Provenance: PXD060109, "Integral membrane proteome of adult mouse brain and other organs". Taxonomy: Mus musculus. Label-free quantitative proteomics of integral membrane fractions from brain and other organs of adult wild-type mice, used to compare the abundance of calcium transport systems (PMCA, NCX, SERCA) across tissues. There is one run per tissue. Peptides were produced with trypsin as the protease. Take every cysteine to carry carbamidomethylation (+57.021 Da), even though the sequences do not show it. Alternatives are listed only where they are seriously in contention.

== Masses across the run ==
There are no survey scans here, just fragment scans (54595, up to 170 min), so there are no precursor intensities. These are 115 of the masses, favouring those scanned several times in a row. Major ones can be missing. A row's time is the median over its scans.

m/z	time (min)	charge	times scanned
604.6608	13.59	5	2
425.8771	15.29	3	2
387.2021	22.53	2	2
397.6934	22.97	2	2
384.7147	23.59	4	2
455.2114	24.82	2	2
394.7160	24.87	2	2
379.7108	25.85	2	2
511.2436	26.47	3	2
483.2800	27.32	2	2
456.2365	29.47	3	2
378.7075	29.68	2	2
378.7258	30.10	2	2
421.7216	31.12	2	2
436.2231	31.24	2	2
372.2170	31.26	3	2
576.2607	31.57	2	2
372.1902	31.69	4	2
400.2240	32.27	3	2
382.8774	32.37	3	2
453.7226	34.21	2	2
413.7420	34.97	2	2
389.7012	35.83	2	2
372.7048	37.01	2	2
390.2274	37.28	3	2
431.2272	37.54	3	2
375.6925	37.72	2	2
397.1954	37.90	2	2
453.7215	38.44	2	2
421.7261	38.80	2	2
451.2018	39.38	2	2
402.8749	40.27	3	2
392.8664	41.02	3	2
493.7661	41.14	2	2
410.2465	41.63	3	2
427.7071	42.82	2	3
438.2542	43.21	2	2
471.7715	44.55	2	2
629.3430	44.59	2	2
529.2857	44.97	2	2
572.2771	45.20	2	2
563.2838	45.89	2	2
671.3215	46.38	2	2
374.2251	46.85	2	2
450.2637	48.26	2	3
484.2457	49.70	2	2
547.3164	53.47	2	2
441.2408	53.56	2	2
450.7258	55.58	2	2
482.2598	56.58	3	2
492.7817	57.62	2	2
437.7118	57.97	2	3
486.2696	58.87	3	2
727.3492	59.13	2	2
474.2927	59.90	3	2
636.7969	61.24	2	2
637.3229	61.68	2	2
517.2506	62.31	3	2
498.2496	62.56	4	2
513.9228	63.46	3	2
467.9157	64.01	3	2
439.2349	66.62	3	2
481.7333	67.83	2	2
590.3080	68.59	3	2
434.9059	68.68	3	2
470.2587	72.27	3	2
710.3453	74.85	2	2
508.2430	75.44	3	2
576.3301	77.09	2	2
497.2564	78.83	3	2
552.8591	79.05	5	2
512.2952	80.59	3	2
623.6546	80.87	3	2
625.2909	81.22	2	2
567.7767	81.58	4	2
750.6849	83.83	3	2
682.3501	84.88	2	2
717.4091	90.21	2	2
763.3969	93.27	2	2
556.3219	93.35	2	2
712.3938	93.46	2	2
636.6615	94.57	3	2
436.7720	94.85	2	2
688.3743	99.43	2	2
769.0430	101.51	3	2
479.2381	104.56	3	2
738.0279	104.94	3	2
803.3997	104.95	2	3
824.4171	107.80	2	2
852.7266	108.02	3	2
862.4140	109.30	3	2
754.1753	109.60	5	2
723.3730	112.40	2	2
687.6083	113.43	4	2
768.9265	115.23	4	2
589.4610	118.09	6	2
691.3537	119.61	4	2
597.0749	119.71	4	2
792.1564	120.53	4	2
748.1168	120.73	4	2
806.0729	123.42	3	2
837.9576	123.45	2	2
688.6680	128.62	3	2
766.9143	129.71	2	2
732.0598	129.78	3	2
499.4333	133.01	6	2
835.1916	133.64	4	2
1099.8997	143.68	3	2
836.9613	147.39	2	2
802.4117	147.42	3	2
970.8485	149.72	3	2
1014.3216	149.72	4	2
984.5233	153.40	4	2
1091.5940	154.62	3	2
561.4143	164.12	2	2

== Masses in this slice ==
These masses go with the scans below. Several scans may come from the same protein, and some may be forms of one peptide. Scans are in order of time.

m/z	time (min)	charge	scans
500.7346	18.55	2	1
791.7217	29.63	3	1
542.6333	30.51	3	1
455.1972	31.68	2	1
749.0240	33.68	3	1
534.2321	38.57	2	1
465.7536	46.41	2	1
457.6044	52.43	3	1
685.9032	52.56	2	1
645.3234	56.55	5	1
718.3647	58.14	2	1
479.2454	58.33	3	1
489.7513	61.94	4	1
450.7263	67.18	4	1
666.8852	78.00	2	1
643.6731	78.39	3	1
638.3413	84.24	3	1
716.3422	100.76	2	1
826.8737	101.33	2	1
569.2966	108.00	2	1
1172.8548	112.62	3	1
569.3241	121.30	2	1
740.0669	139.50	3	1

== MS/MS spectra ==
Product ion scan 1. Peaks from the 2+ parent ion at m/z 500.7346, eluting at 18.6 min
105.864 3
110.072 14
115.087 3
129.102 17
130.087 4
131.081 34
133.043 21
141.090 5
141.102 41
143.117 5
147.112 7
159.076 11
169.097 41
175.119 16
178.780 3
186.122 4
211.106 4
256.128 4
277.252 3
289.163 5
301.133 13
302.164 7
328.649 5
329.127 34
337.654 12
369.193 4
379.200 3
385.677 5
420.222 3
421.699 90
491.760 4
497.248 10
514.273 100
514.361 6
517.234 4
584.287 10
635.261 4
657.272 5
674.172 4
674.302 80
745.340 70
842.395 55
Candidates, best first: {"SAPACPQNR": "confident, 99%"}
From: Eosinophil peroxidase (Epx, P49290)
Ions assigned: y_1 175.119, y_2 289.163, y_4 514.273, y_5 674.302, y_5++ 337.654, y_6 745.340, y_7 842.395, y_7++ 421.699, b_2 159.076, b_3 256.128, y_4-NH3 497.248, y_5-NH3 657.272, a_2 131.081, internal AP-CO 141.102, internal AP 169.097, internal PAC 329.127, Imm-C(cam) 133.043

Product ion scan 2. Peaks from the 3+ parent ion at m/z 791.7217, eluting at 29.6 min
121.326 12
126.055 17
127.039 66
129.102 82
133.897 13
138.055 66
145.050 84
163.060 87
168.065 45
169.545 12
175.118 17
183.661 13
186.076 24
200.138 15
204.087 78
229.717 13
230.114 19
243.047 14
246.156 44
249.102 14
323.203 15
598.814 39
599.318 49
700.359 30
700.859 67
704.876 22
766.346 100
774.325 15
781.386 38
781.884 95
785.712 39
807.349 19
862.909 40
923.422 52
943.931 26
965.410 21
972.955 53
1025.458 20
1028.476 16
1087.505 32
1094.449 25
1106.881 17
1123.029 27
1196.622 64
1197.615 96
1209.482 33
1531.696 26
Candidates, best first: {"KATQVGEKPPKDESASEESEAR": "confident, 99%"}
From: Vasodilator-stimulated phosphoprotein (Vasp, P70460)
Ions assigned: y_1 175.118, y_2 246.156, y_7 807.349, y_9 965.410, y_10 1094.449, y_11 1209.482, y_14 1531.696, y_14++ 766.346, y_17++ 923.422, y_18++ 972.955, y_20++ 1087.505, y_21++ 1123.029, b_2 200.138, b_13++ 704.876, y_19-NH3++ 1028.476, precursor-H2O+++ 785.712

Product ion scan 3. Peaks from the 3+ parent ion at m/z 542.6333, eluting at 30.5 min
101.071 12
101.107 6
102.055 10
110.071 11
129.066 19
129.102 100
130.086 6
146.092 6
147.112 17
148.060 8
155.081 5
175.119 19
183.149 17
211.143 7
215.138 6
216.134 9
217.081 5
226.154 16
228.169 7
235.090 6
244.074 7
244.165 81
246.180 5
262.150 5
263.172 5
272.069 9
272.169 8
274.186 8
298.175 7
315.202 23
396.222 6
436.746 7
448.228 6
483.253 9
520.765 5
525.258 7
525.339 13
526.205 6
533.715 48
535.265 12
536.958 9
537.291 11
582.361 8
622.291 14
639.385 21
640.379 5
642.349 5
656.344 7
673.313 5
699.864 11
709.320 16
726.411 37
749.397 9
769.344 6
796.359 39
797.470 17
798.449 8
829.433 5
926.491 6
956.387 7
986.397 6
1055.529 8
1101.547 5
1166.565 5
Candidates, best first: {"KVSKQEEASGGPLAPK": "confident, 99%"}
From: Vasodilator-stimulated phosphoprotein (Vasp, P70460)
Ions assigned: y_1 147.112, y_2 244.165, y_5 525.339, y_5++ 263.172, y_6 582.361, y_7 639.385, y_8 726.411, y_10 926.491, y_11 1055.529, y_14++ 699.864, y_15++ 749.397, b_2 228.169, b_3 315.202, b_7 829.433, b_11 1101.547, b_13++ 656.344, y_1-H2O 129.102, y_1-NH3 130.086, y_2-H2O 226.154, y_12-NH3 1166.565, b_2-NH3 211.143, b_3-NH3 298.175, a_1 101.107, precursor-NH3+++ 536.958, Imm-Q 101.071, Imm-E 102.055, precursor-NH3+++ 13C 537.291

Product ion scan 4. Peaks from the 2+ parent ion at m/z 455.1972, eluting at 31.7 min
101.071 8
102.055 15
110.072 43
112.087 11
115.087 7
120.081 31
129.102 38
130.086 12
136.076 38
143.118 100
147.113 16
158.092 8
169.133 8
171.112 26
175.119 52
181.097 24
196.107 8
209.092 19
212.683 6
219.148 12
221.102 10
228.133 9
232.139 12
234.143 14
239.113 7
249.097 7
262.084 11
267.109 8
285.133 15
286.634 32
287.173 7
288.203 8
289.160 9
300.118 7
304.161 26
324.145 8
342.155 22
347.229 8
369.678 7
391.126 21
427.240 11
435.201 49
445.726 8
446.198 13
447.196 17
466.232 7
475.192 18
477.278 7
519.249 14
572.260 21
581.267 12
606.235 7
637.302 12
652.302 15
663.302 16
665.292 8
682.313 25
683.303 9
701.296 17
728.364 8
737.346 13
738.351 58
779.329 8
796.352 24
Candidates, best first: {"[-17.0265]-QPEHMER": "confident, 99%"}
From: Vasodilator-stimulated phosphoprotein (Vasp, P70460)
Ions assigned: y_1 175.119, y_2 304.161, y_3 435.201, y_4 572.260, y_4++ 286.634, y_5 701.296, b_2 209.092, b_4 475.192, b_5 606.235, y_1-NH3 158.092, a_2 181.097, a_4 447.196, Imm-Q 101.071, Imm-E 102.055, Imm-H 110.072, Imm-R-NH3 112.087

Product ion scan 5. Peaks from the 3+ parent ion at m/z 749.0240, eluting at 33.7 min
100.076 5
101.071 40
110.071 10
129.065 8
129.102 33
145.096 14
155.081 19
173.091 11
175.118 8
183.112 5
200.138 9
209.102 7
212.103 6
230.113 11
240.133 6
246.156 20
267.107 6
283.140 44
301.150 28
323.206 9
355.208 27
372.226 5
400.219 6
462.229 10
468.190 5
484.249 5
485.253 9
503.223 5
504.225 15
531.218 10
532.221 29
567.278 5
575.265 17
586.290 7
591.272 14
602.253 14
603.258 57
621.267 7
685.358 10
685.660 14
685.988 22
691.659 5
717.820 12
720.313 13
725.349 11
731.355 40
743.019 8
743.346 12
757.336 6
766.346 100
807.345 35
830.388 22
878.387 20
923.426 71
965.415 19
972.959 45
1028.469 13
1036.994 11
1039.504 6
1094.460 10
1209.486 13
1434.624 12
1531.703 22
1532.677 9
Against scan 2, this peptide measures about 128.09 Da lighter. The peaks in common include scan 2's y_7, y_9, y_10, y_11, y_14, y_14++, y_17++ and y_18++.
Candidates, best first: {"ATQVGEKPPKDESASEESEAR": "confident, 99%"}
From: Vasodilator-stimulated phosphoprotein (Vasp, P70460)
Ions assigned: y_1 175.118, y_2 246.156, y_4 462.229, y_5 591.272, y_6 720.313, y_7 807.345, y_8 878.387, y_9 965.415, y_10 1094.460, y_11 1209.486, y_13 1434.624, y_13++ 717.820, y_14 1531.703, y_14++ 766.346, y_15++ 830.388, y_17++ 923.426, y_18++ 972.959, y_19++ 1036.994, y_19+++ 691.659, y_20+++ 725.349, b_2 173.091, b_3 301.150, b_4 400.219, b_6 586.290, y_14-H2O++ 757.336, y_19-NH3++ 1028.469, b_2-H2O 155.081, b_3-H2O 283.140, a_2 145.096, a_4 372.226, precursor-H2O+++ 743.019, precursor-NH3+++ 743.346, internal TQ-H2O 212.103, internal TQ 230.113, internal KPP 323.206, internal PPKDE 567.278, Imm-Q 101.071

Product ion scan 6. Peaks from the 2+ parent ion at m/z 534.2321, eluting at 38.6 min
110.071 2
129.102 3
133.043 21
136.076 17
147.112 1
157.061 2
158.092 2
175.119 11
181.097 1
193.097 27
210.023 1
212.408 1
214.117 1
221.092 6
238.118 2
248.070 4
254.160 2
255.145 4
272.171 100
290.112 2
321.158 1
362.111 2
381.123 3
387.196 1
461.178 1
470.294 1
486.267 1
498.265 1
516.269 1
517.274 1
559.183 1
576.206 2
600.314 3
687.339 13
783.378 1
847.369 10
Candidates, best first: {"GYCSNVDPR": "confident, 99%"}
From: Eosinophil peroxidase (Epx, P49290)
Ions assigned: y_1 175.119, y_2 272.171, y_3 387.196, y_4 486.267, y_5 600.314, y_6 687.339, y_7 847.369, b_2 221.092, b_3 381.123, y_1-NH3 158.092, y_2-H2O 254.160, y_2-NH3 255.145, a_2 193.097, internal NV 214.117, internal CS 248.070, internal CSN 362.111, internal CSNV 461.178, Imm-C(cam) 133.043, Imm-Y 136.076

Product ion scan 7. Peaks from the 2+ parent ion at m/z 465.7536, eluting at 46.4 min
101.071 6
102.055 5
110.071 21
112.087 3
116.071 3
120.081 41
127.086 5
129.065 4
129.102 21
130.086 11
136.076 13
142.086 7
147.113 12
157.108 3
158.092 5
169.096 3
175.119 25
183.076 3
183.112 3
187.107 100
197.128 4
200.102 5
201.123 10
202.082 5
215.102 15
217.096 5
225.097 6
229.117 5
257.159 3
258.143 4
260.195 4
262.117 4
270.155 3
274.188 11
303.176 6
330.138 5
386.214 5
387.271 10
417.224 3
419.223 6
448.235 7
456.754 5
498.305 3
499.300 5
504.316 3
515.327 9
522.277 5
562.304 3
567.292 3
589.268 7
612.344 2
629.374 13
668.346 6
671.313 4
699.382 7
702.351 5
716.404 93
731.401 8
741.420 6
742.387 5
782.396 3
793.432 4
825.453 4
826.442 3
Candidates, best first: {"DVSNQIVR": "confident, 99%"}
From: Eosinophil peroxidase (Epx, P49290)
Ions assigned: y_1 175.119, y_2 274.188, y_3 387.271, y_4 515.327, y_5 629.374, y_6 716.404, b_2 215.102, y_1-H2O 157.108, y_1-NH3 158.092, y_2-NH3 257.159, y_4-NH3 498.305, y_5-NH3 612.344, y_6-NH3 699.382, a_2 187.107, internal SN 202.082, internal SNQ 330.138, Imm-Q 101.071, Imm-R-NH3 112.087

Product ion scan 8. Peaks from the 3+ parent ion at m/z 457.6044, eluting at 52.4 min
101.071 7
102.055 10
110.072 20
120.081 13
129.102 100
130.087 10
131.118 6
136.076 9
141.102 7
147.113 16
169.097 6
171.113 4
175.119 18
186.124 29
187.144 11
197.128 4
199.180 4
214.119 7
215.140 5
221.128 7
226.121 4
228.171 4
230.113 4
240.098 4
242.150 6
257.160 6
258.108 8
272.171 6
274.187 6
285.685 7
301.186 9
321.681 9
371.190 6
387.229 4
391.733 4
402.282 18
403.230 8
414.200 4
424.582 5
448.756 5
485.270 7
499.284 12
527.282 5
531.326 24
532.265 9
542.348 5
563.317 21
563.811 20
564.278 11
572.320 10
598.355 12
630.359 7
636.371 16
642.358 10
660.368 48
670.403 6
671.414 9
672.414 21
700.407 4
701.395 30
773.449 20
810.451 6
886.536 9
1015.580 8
Candidates, best first: {"VKQELLEEVRK": "confident, 99%"}
From: Vasodilator-stimulated phosphoprotein (Vasp, P70460)
Ions assigned: y_1 147.113, y_3 402.282, y_4 531.326, y_5 660.368, y_6 773.449, y_6++ 387.229, y_7 886.536, y_8 1015.580, y_9++ 572.320, y_10++ 636.371, y_10+++ 424.582, b_2 228.171, b_4 485.270, b_5 598.355, y_1-H2O 129.102, y_1-NH3 130.087, y_4-H2O++ 257.160, y_5-H2O 642.358, y_5-H2O++ 321.681, y_8-H2O++ 499.284, y_9-H2O++ 563.317, y_9-NH3++ 563.811, internal QEL 371.190, Imm-Q 101.071, Imm-E 102.055

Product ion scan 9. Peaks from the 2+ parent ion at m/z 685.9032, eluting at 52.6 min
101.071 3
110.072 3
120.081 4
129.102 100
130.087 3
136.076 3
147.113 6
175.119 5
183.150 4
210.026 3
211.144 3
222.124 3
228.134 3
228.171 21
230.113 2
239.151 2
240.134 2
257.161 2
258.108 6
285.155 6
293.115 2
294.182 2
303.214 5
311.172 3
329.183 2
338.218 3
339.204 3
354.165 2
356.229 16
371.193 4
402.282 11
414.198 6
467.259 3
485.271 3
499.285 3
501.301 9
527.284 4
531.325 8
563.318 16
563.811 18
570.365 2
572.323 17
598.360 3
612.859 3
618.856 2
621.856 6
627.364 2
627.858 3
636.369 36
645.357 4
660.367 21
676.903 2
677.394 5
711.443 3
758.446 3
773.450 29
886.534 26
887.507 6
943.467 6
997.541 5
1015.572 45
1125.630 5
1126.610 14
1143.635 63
Same neutral mass as scan 8, in a different charge state and at about the same time. The peaks in common include that scan's y_3, y_4, y_5, y_6, y_7, y_8, y_9++ and y_10++.
Candidates, best first: {"VKQELLEEVRK": "confident, 99%"}
From: Vasodilator-stimulated phosphoprotein (Vasp, P70460)
Ions assigned: y_1 147.113, y_2 303.214, y_3 402.282, y_4 531.325, y_5 660.367, y_6 773.450, y_7 886.534, y_8 1015.572, y_9 1143.635, y_9++ 572.323, y_10++ 636.369, b_2 228.171, b_3 356.229, b_4 485.271, b_5 598.360, b_6 711.443, y_1-H2O 129.102, y_1-NH3 130.087, y_8-H2O++ 499.285, y_9-H2O 1125.630, y_9-NH3 1126.610, y_9-H2O++ 563.318, y_9-NH3++ 563.811, y_10-H2O++ 627.364, y_10-NH3++ 627.858, b_2-NH3 211.144, b_3-H2O 338.218, b_3-NH3 339.204, b_4-H2O 467.259, a_5 570.365, precursor-H2O++ 676.903, precursor-NH3++ 677.394, internal QE-CO 230.113, internal KQ 257.161, internal QE 258.108, internal QEL 371.193, Imm-Q 101.071

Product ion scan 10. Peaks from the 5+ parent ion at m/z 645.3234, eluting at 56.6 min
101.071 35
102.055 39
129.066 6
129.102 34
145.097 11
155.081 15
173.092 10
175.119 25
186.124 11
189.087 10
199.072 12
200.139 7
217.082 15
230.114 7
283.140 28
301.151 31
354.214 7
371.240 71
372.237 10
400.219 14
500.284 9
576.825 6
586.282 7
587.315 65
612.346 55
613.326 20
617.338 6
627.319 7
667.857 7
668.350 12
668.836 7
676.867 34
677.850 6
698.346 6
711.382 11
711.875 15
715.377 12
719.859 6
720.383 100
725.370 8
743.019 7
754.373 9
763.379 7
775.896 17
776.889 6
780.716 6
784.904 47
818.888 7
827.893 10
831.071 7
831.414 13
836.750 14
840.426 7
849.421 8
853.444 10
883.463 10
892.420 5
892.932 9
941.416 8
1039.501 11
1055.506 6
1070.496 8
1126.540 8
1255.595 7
Against scan 5, the neutral mass is about 977.53 Da heavier. Shared peaks include scan 5's b_2, b_3, b_4, b_6 and y_1.
Candidates, best first: {"ATQVGEKPPKDESASEESEARLPAQSEPVR": "confident, 99%"}
From: Vasodilator-stimulated phosphoprotein (Vasp, P70460)
Ions assigned: y_1 175.119, y_3 371.240, y_3++ 186.124, y_4 500.284, y_5 587.315, y_6 715.377, y_8 883.463, y_10++ 576.825, y_11++ 612.346, y_12++ 676.867, y_13++ 720.383, y_14++ 784.904, y_15++ 849.421, y_16++ 892.932, b_2 173.092, b_3 301.151, b_4 400.219, b_6 586.282, b_14++ 719.859, b_15++ 763.379, b_16++ 827.893, b_17++ 892.420, b_21+++ 743.019, b_22+++ 780.716, b_24+++ 836.750, y_3-NH3 354.214, y_6-NH3 698.346, y_12-H2O++ 667.857, y_12-NH3++ 668.350, y_13-H2O++ 711.382, y_13-NH3++ 711.875, y_14-H2O++ 775.896, y_15-H2O++ 840.426, b_2-H2O 155.081, b_3-H2O 283.140, b_15-H2O++ 754.373, b_16-H2O++ 818.888, a_2 145.097, internal ES-CO 189.087, internal ES-H2O 199.072, internal ES 217.082, internal TQ 230.114, Imm-Q 101.071, Imm-E 102.055

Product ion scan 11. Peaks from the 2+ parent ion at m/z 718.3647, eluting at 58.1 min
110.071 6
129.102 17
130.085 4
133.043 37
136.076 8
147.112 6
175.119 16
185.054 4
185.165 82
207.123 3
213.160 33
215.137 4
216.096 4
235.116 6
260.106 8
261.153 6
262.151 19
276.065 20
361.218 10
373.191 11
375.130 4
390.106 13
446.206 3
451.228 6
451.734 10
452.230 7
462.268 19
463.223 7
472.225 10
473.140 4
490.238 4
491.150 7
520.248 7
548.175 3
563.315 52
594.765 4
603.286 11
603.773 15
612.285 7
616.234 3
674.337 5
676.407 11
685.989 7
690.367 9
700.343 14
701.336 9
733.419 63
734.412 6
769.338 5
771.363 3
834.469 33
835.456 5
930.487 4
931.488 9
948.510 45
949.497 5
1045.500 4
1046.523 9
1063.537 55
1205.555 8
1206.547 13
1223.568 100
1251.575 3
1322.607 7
Candidates, best first: {"IVCDNTGITTVSR": "confident, 99%"}
From: Eosinophil peroxidase (Epx, P49290)
Ions assigned: y_1 175.119, y_2 262.151, y_3 361.218, y_4 462.268, y_5 563.315, y_7 733.419, y_8 834.469, y_9 948.510, y_10 1063.537, y_11 1223.568, y_11++ 612.285, b_2 213.160, b_3 373.191, y_9-NH3 931.488, y_11-H2O 1205.555, y_11-NH3 1206.547, y_11-H2O++ 603.286, y_11-NH3++ 603.773, a_2 185.165, internal IT 215.137, internal NT 216.096, internal VC 260.106, internal CD 276.065, internal VCD 375.130, internal CDN 390.106, Imm-C(cam) 133.043

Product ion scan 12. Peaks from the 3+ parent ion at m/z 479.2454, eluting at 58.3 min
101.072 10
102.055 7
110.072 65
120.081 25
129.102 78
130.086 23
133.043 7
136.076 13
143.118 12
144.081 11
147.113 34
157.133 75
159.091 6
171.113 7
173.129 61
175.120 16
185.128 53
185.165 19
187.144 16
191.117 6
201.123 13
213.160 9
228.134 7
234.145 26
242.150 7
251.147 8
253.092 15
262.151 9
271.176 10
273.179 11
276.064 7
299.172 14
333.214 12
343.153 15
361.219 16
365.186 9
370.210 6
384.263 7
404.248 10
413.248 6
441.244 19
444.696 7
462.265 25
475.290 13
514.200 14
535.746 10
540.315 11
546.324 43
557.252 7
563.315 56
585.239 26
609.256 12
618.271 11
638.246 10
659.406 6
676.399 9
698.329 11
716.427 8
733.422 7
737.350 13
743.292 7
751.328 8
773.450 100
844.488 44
Same neutral mass as scan 11, in a different charge state and at about the same time. The peaks in common include scan 11's b_2, y_1, y_2, y_3, y_4, y_5 and y_7.
Candidates, best first: {"IVCDNTGITTVSR": "confident, 99%"}
From: Eosinophil peroxidase (Epx, P49290)
Ions assigned: y_1 175.120, y_2 262.151, y_3 361.219, y_4 462.265, y_5 563.315, y_6 676.399, y_7 733.422, b_2 213.160, b_5-NH3 585.239, a_2 185.165, Imm-C(cam) 133.043
Likely also present: HDFNALKEDMSK (3+), giving y_1 147.113, y_2 234.145, b_2 253.092, y_3 365.186, y_5 609.256, b_6 698.329, y_6 737.350

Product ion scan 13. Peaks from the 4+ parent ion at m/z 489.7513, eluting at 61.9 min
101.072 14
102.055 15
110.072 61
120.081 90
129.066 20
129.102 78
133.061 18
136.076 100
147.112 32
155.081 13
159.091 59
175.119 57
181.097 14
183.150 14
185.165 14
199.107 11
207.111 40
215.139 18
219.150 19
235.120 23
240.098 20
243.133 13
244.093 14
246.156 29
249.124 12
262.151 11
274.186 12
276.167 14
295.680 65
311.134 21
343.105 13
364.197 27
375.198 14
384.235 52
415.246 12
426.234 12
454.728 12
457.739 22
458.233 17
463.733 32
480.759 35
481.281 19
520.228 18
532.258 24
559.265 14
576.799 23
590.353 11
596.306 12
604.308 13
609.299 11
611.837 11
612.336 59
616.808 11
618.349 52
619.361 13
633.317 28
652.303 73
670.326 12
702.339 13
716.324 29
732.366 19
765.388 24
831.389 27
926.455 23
Candidates, best first: {"RLNPHWSGDKLYNEAR": "confident, 99%"}
From: Eosinophil peroxidase (Epx, P49290)
Ions assigned: y_1 175.119, y_2 246.156, y_3 375.198, y_5 652.303, y_6 765.388, b_3 384.235, b_5 618.349, b_9++ 532.258, b_10++ 596.306, a_5 590.353, Imm-E 102.055, Imm-H 110.072, Imm-Y 136.076, Imm-W 159.091

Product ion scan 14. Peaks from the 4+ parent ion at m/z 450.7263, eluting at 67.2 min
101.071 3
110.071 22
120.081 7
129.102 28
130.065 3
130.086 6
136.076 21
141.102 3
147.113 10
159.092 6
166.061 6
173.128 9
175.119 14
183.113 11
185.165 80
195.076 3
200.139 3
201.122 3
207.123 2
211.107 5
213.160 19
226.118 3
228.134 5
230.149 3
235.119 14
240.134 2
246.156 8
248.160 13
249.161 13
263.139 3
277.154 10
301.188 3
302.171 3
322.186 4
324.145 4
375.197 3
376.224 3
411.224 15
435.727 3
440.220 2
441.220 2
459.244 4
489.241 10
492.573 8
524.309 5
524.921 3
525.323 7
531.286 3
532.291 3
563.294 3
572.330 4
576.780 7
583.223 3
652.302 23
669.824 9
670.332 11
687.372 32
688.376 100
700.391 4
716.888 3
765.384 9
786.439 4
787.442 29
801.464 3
Against scan 13, the neutral mass is about 156.10 Da lighter. Shared peaks include scan 13's y_1, y_2, y_3, y_5 and y_6. Moved by the same mass: scan 13's b_3 to 228.134 (b_2 here).
Candidates, best first: {"LNPHWSGDKLYNEAR": "confident, 99%"}
From: Eosinophil peroxidase (Epx, P49290)
Ions assigned: y_1 175.119, y_2 246.156, y_3 375.197, y_4 489.241, y_5 652.302, y_6 765.384, y_10++ 576.780, y_11++ 669.824, y_12+++ 492.573, y_13+++ 524.921, b_2 228.134, b_2-NH3 211.107, a_2 200.139, Imm-H 110.071, Imm-Y 136.076, Imm-W 159.092

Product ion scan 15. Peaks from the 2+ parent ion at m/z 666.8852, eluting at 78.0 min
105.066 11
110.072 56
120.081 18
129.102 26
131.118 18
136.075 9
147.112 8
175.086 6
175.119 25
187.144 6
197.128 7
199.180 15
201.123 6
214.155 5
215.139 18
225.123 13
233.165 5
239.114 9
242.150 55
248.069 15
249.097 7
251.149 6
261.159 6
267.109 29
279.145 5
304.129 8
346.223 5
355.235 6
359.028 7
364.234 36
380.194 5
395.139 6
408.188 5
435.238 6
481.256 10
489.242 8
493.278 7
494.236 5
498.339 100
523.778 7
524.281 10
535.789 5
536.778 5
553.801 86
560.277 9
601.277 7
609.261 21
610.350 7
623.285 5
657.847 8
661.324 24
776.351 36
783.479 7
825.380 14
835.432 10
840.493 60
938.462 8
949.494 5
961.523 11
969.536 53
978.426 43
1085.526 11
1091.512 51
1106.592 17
Candidates, best first: {"IIHEGGIDPILR": "confident, 99%"}
From: Eosinophil peroxidase (Epx, P49290)
Ions assigned: y_1 175.119, y_4 498.339, y_7 783.479, y_8 840.493, y_9 969.536, y_10 1106.592, y_10++ 553.801, b_3 364.234, b_4 493.278, b_8 835.432, b_3-H2O 346.223, a_2 199.180, internal HE-CO 239.114, internal HE-H2O 249.097, internal IH 251.149, internal HE 267.109, internal IHE 380.194, Imm-H 110.072

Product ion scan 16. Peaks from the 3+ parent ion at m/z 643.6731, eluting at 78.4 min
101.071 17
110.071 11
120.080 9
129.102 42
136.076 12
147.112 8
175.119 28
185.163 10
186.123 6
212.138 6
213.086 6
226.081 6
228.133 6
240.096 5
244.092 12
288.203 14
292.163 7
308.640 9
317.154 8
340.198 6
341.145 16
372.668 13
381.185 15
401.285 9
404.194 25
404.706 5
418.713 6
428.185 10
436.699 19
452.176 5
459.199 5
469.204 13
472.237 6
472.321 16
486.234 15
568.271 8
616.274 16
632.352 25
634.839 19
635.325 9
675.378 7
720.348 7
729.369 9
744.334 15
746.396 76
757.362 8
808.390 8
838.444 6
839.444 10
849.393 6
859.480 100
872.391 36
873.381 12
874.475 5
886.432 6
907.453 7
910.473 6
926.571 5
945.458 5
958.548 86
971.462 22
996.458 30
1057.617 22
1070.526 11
Candidates, best first: {"KM[+15.9949]QPDQQVVINCAIIR": "confident, 99%"}
From: Vasodilator-stimulated phosphoprotein (Vasp, P70460)
Ions assigned: y_1 175.119, y_2 288.203, y_3 401.285, y_4 472.321, y_5 632.352, y_6 746.396, y_7 859.480, y_8 958.548, y_9 1057.617, b_3 404.194, b_5 616.274, b_5++ 308.640, b_6 744.334, b_6++ 372.668, b_7 872.391, b_7++ 436.699, b_8 971.462, b_8++ 486.234, b_9 1070.526, y_6-NH3 729.369, b_2-CH4SO 212.138, b_3-CH4SO 340.198, b_7-CH4SO 808.390, b_7-NH3++ 428.185, internal PD 213.086, internal QV 228.133, internal DQ 244.092, internal QPD 341.145, internal INCA 459.199, internal QPDQ 469.204, internal PDQQV 568.271, Imm-Q 101.071

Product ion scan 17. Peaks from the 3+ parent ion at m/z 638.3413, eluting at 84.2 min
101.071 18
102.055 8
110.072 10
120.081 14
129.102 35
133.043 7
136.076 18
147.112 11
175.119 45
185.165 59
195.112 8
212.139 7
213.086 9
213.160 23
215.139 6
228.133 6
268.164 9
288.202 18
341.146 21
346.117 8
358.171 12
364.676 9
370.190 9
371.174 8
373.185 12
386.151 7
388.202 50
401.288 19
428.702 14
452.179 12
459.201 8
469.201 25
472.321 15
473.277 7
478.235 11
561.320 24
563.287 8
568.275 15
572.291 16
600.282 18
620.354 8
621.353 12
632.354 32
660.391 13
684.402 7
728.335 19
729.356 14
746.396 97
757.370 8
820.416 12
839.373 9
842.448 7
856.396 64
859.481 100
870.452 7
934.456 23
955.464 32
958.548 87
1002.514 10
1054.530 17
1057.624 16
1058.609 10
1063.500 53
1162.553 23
Compared with scan 16, this peptide measures about 16.00 Da lighter. The peaks in common include scan 16's y_2, y_3, y_4, y_5, y_6, y_7, y_8 and y_9. Moved by the same mass, divided by the ion's charge: that scan's b_3 to 388.202, b_5 to 600.282, b_6 to 728.335, b_6++ to 364.676, b_7 to 856.396.
Candidates, best first: {"KMQPDQQVVINCAIIR": "confident, 99%"}
From: Vasodilator-stimulated phosphoprotein (Vasp, P70460)
Ions assigned: y_1 175.119, y_2 288.202, y_3 401.288, y_4 472.321, y_5 632.354, y_6 746.396, y_7 859.481, y_8 958.548, y_9 1057.624, b_3 388.202, b_5 600.282, b_6 728.335, b_6++ 364.676, b_7 856.396, b_7++ 428.702, b_8 955.464, b_8++ 478.235, b_9 1054.530, y_7-NH3 842.448, b_3-H2O 370.190, b_3-NH3 371.174, b_7-NH3 839.373, internal PD 213.086, internal QV 228.133, internal QPD 341.146, internal NCA 346.117, internal INCA 459.201, internal QPDQ 469.201, internal PDQQV 568.275, Imm-Q 101.071, Imm-C(cam) 133.043
Likely also present: LVENCVCLLR (2+), giving b_2 213.160, y_4 561.320, y_6 820.416, y_7 934.456, y_8 1063.500

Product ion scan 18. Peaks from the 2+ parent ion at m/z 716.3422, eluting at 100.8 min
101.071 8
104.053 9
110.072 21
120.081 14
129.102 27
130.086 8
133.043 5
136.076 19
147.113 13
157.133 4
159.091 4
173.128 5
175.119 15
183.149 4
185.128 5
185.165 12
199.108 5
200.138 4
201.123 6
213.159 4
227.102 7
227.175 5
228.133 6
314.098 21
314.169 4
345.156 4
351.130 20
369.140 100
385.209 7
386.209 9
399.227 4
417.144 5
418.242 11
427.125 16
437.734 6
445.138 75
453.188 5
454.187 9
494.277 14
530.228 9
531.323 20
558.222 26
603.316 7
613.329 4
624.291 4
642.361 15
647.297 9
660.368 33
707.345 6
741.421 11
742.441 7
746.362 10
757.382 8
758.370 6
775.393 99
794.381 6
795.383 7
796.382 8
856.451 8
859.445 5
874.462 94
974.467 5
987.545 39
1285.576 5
Candidates, best first: {"[-17.0265]-QDSMLVDELRDK": "confident, 99%"}
From: Eosinophil peroxidase (Epx, P49290)
Ions assigned: y_1 147.113, y_3 418.242, y_4 531.323, y_5 660.368, y_6 775.393, y_7 874.462, y_7++ 437.734, y_8 987.545, y_8++ 494.277, y_10++ 603.316, b_3 314.098, b_4 445.138, b_5 558.222, b_11 1285.576, y_1-H2O 129.102, y_1-NH3 130.086, y_5-H2O 642.361, y_6-H2O 757.382, y_6-NH3 758.370, y_7-H2O 856.451, b_4-H2O 427.125, a_4 417.144, a_5 530.228, internal LV-CO 185.165, internal LV 213.159, Imm-Q 101.071, Imm-M 104.053

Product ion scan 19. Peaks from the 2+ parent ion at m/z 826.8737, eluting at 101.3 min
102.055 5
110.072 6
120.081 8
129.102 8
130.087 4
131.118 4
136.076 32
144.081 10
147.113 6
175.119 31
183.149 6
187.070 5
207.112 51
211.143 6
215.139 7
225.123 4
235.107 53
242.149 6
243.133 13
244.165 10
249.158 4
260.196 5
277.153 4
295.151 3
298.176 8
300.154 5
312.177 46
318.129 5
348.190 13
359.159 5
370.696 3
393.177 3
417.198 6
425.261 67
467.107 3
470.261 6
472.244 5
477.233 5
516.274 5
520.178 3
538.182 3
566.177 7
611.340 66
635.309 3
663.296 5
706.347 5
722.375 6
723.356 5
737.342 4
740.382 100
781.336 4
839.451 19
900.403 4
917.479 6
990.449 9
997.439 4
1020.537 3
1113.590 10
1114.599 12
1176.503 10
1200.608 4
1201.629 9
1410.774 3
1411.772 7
Candidates, best first: no confident match

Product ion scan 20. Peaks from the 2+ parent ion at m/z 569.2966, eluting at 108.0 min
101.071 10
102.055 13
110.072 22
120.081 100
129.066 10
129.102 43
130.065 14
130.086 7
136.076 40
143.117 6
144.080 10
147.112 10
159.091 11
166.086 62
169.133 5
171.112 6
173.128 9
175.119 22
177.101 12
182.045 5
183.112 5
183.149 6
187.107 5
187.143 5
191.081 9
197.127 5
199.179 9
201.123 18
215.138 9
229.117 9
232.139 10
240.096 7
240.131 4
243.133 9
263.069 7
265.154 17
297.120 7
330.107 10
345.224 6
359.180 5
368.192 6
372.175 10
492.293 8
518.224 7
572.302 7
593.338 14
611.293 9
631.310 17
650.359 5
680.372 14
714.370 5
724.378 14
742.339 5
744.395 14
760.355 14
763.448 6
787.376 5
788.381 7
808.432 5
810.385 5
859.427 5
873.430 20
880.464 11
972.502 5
Candidates, best first: {"MKEEIIEVF": "confident, 98%"}
From: Vasodilator-stimulated phosphoprotein (Vasp, P70460)
Ions assigned: y_1 166.086, y_2 265.154, b_4 518.224, b_5 631.310, b_6 744.395, b_7 873.430, b_8 972.502, internal EEI 372.175, Imm-E 102.055, Imm-F 120.081

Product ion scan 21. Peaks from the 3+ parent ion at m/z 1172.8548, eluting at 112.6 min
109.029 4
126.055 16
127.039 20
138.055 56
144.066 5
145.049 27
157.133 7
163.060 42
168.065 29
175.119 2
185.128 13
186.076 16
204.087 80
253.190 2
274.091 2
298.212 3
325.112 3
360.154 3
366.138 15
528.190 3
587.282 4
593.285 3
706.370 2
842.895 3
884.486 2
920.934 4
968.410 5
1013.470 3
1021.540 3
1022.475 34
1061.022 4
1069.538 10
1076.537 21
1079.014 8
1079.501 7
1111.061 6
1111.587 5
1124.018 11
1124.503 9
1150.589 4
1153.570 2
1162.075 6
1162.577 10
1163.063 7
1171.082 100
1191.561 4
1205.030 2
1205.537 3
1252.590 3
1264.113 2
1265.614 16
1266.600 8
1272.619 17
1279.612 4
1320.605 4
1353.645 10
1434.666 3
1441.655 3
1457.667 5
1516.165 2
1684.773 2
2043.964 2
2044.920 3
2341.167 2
Candidates, best first: {"ALLPFDNLHEDPCLLTN[+1378.4757]R": "fairly confident, 90%"}
From: Eosinophil peroxidase (Epx, P49290)
Ions assigned: y_1 175.119, y_15++ 920.934, b_2 185.128, b_3 298.212, b_8 884.486, b_9 1021.540, b_10 1150.589, b_11 1265.614, a_2 157.133, ox HexNAc fragment 138.055, ox HexNAc fragment 144.066, ox HexNAc-2H2O 168.065, ox HexNAc-H2O 186.076, ox HexNAc 204.087, ox HexHexNAc 366.138, ox Hex2HexNAc 528.190, Y0++ 1069.538, Y1++ 1171.082, Y2++ 1272.619, Y3++ 1353.645, Y4++ 1434.666, internal PFD 360.154, internal PFDNL 587.282

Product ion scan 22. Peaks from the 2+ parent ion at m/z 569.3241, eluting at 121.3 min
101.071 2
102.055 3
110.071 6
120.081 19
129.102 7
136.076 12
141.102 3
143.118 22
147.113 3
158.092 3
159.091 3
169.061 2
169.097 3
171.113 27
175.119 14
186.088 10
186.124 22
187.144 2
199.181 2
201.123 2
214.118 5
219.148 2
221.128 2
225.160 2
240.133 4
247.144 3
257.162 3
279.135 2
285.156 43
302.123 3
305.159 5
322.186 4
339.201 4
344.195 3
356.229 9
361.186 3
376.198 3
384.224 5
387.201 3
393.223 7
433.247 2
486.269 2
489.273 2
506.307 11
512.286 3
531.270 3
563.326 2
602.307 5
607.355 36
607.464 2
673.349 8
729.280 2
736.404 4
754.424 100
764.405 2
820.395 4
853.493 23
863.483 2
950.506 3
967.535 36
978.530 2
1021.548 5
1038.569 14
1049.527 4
Candidates, best first: {"VANVFTLAFR": "confident, 99%"}
From: Eosinophil peroxidase (Epx, P49290)
Ions assigned: y_1 175.119, y_2 322.186, y_3 393.223, y_4 506.307, y_5 607.355, y_6 754.424, y_7 853.493, y_8 967.535, y_9 1038.569, b_2 171.113, b_3 285.156, b_4 384.224, y_1-NH3 158.092, y_2-NH3 305.159, y_3-NH3 376.198, y_8-NH3 950.506, y_9-NH3 1021.548, a_2 143.118, a_3 257.162, a_4 356.229, internal AN 186.088, internal NV-CO 186.124, internal NV 214.118, internal VF-CO 219.148, internal VF 247.144, internal NVF 361.186, internal FTLA 433.247, Imm-F 120.081

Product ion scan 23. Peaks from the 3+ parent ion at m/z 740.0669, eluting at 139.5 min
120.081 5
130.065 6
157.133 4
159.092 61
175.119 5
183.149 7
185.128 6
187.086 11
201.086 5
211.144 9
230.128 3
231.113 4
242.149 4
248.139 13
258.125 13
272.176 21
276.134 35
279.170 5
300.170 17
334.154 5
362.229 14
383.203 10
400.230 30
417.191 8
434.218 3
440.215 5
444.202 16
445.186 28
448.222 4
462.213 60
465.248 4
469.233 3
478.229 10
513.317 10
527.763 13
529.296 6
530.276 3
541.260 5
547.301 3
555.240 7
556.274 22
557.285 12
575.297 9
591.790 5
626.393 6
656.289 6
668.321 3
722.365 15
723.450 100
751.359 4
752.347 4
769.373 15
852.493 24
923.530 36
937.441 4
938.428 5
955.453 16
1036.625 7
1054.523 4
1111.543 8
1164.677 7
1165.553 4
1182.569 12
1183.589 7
Candidates, best first: {"TPDNIDIWVGAIAEPLLPGAR": "confident, 98%"}
From: Eosinophil peroxidase (Epx, P49290)
Ions assigned: y_1 175.119, y_4 400.230, y_5 513.317, y_6 626.393, y_7 723.450, y_7++ 362.229, y_8 852.493, y_9 923.530, y_10 1036.625, y_12 1164.677, b_5 541.260, b_6 656.289, b_7 769.373, b_8 955.453, b_9 1054.523, b_10 1111.543, b_11 1182.569, y_4-NH3 383.203, b_7-H2O 751.359, b_7-NH3 752.347, b_8-H2O 937.441, b_8-NH3 938.428, b_11-NH3 1165.553, internal AI-CO 157.133, internal PL-CO 183.149, internal AI 185.128, internal AE 201.086, internal PL 211.144, internal GAI 242.149, internal IW-CO 272.176, internal IW 300.170, internal PDNI 440.215, internal PDNID 555.240, internal PDNIDI 668.321, Imm-W 159.092

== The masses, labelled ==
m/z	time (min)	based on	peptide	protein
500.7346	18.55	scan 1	SAPACPQNR	Epx
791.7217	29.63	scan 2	KATQVGEKPPKDESASEESEAR	Vasp
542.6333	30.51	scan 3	KVSKQEEASGGPLAPK	Vasp
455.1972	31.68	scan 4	[-17.0265]-QPEHMER	Vasp
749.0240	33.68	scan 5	ATQVGEKPPKDESASEESEAR	Vasp
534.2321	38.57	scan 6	GYCSNVDPR	Epx
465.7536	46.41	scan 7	DVSNQIVR	Epx
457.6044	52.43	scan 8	VKQELLEEVRK	Vasp
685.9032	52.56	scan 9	VKQELLEEVRK	Vasp
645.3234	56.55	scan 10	ATQVGEKPPKDESASEESEARLPAQSEPVR	Vasp
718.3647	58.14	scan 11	IVCDNTGITTVSR	Epx
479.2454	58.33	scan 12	IVCDNTGITTVSR	Epx
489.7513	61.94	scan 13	RLNPHWSGDKLYNEAR	Epx
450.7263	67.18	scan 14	LNPHWSGDKLYNEAR	Epx
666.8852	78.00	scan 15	IIHEGGIDPILR	Epx
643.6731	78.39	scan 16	KM[+15.9949]QPDQQVVINCAIIR	Vasp
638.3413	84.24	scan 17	KMQPDQQVVINCAIIR	Vasp
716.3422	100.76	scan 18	[-17.0265]-QDSMLVDELRDK	Epx
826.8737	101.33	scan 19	no label	-
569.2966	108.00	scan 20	MKEEIIEVF	Vasp
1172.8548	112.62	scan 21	ALLPFDNLHEDPCLLTN[+1378.4757]R	Epx
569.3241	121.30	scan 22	VANVFTLAFR	Epx
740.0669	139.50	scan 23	TPDNIDIWVGAIAEPLLPGAR	Epx

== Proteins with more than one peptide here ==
- Scans 1, 6, 7, 11, 12, 13, 14, 15, 18, 21, 22 and 23: 11 peptides of Eosinophil peroxidase (Epx, P49290). These scans cover residues 202-209, 288-296, 348-365, 405-420, 454-472, 510-521, 533-544, 609-629 and 675-687 of its 716 residues.
- Scans 2, 3, 4, 5, 8, 9, 10, 16, 17 and 20: 8 peptides of Vasodilator-stimulated phosphoprotein (Vasp, P70460). These scans cover residues 53-68, 144-150, 233-248, 272-302, 342-352 and 357-365 of its 375 residues.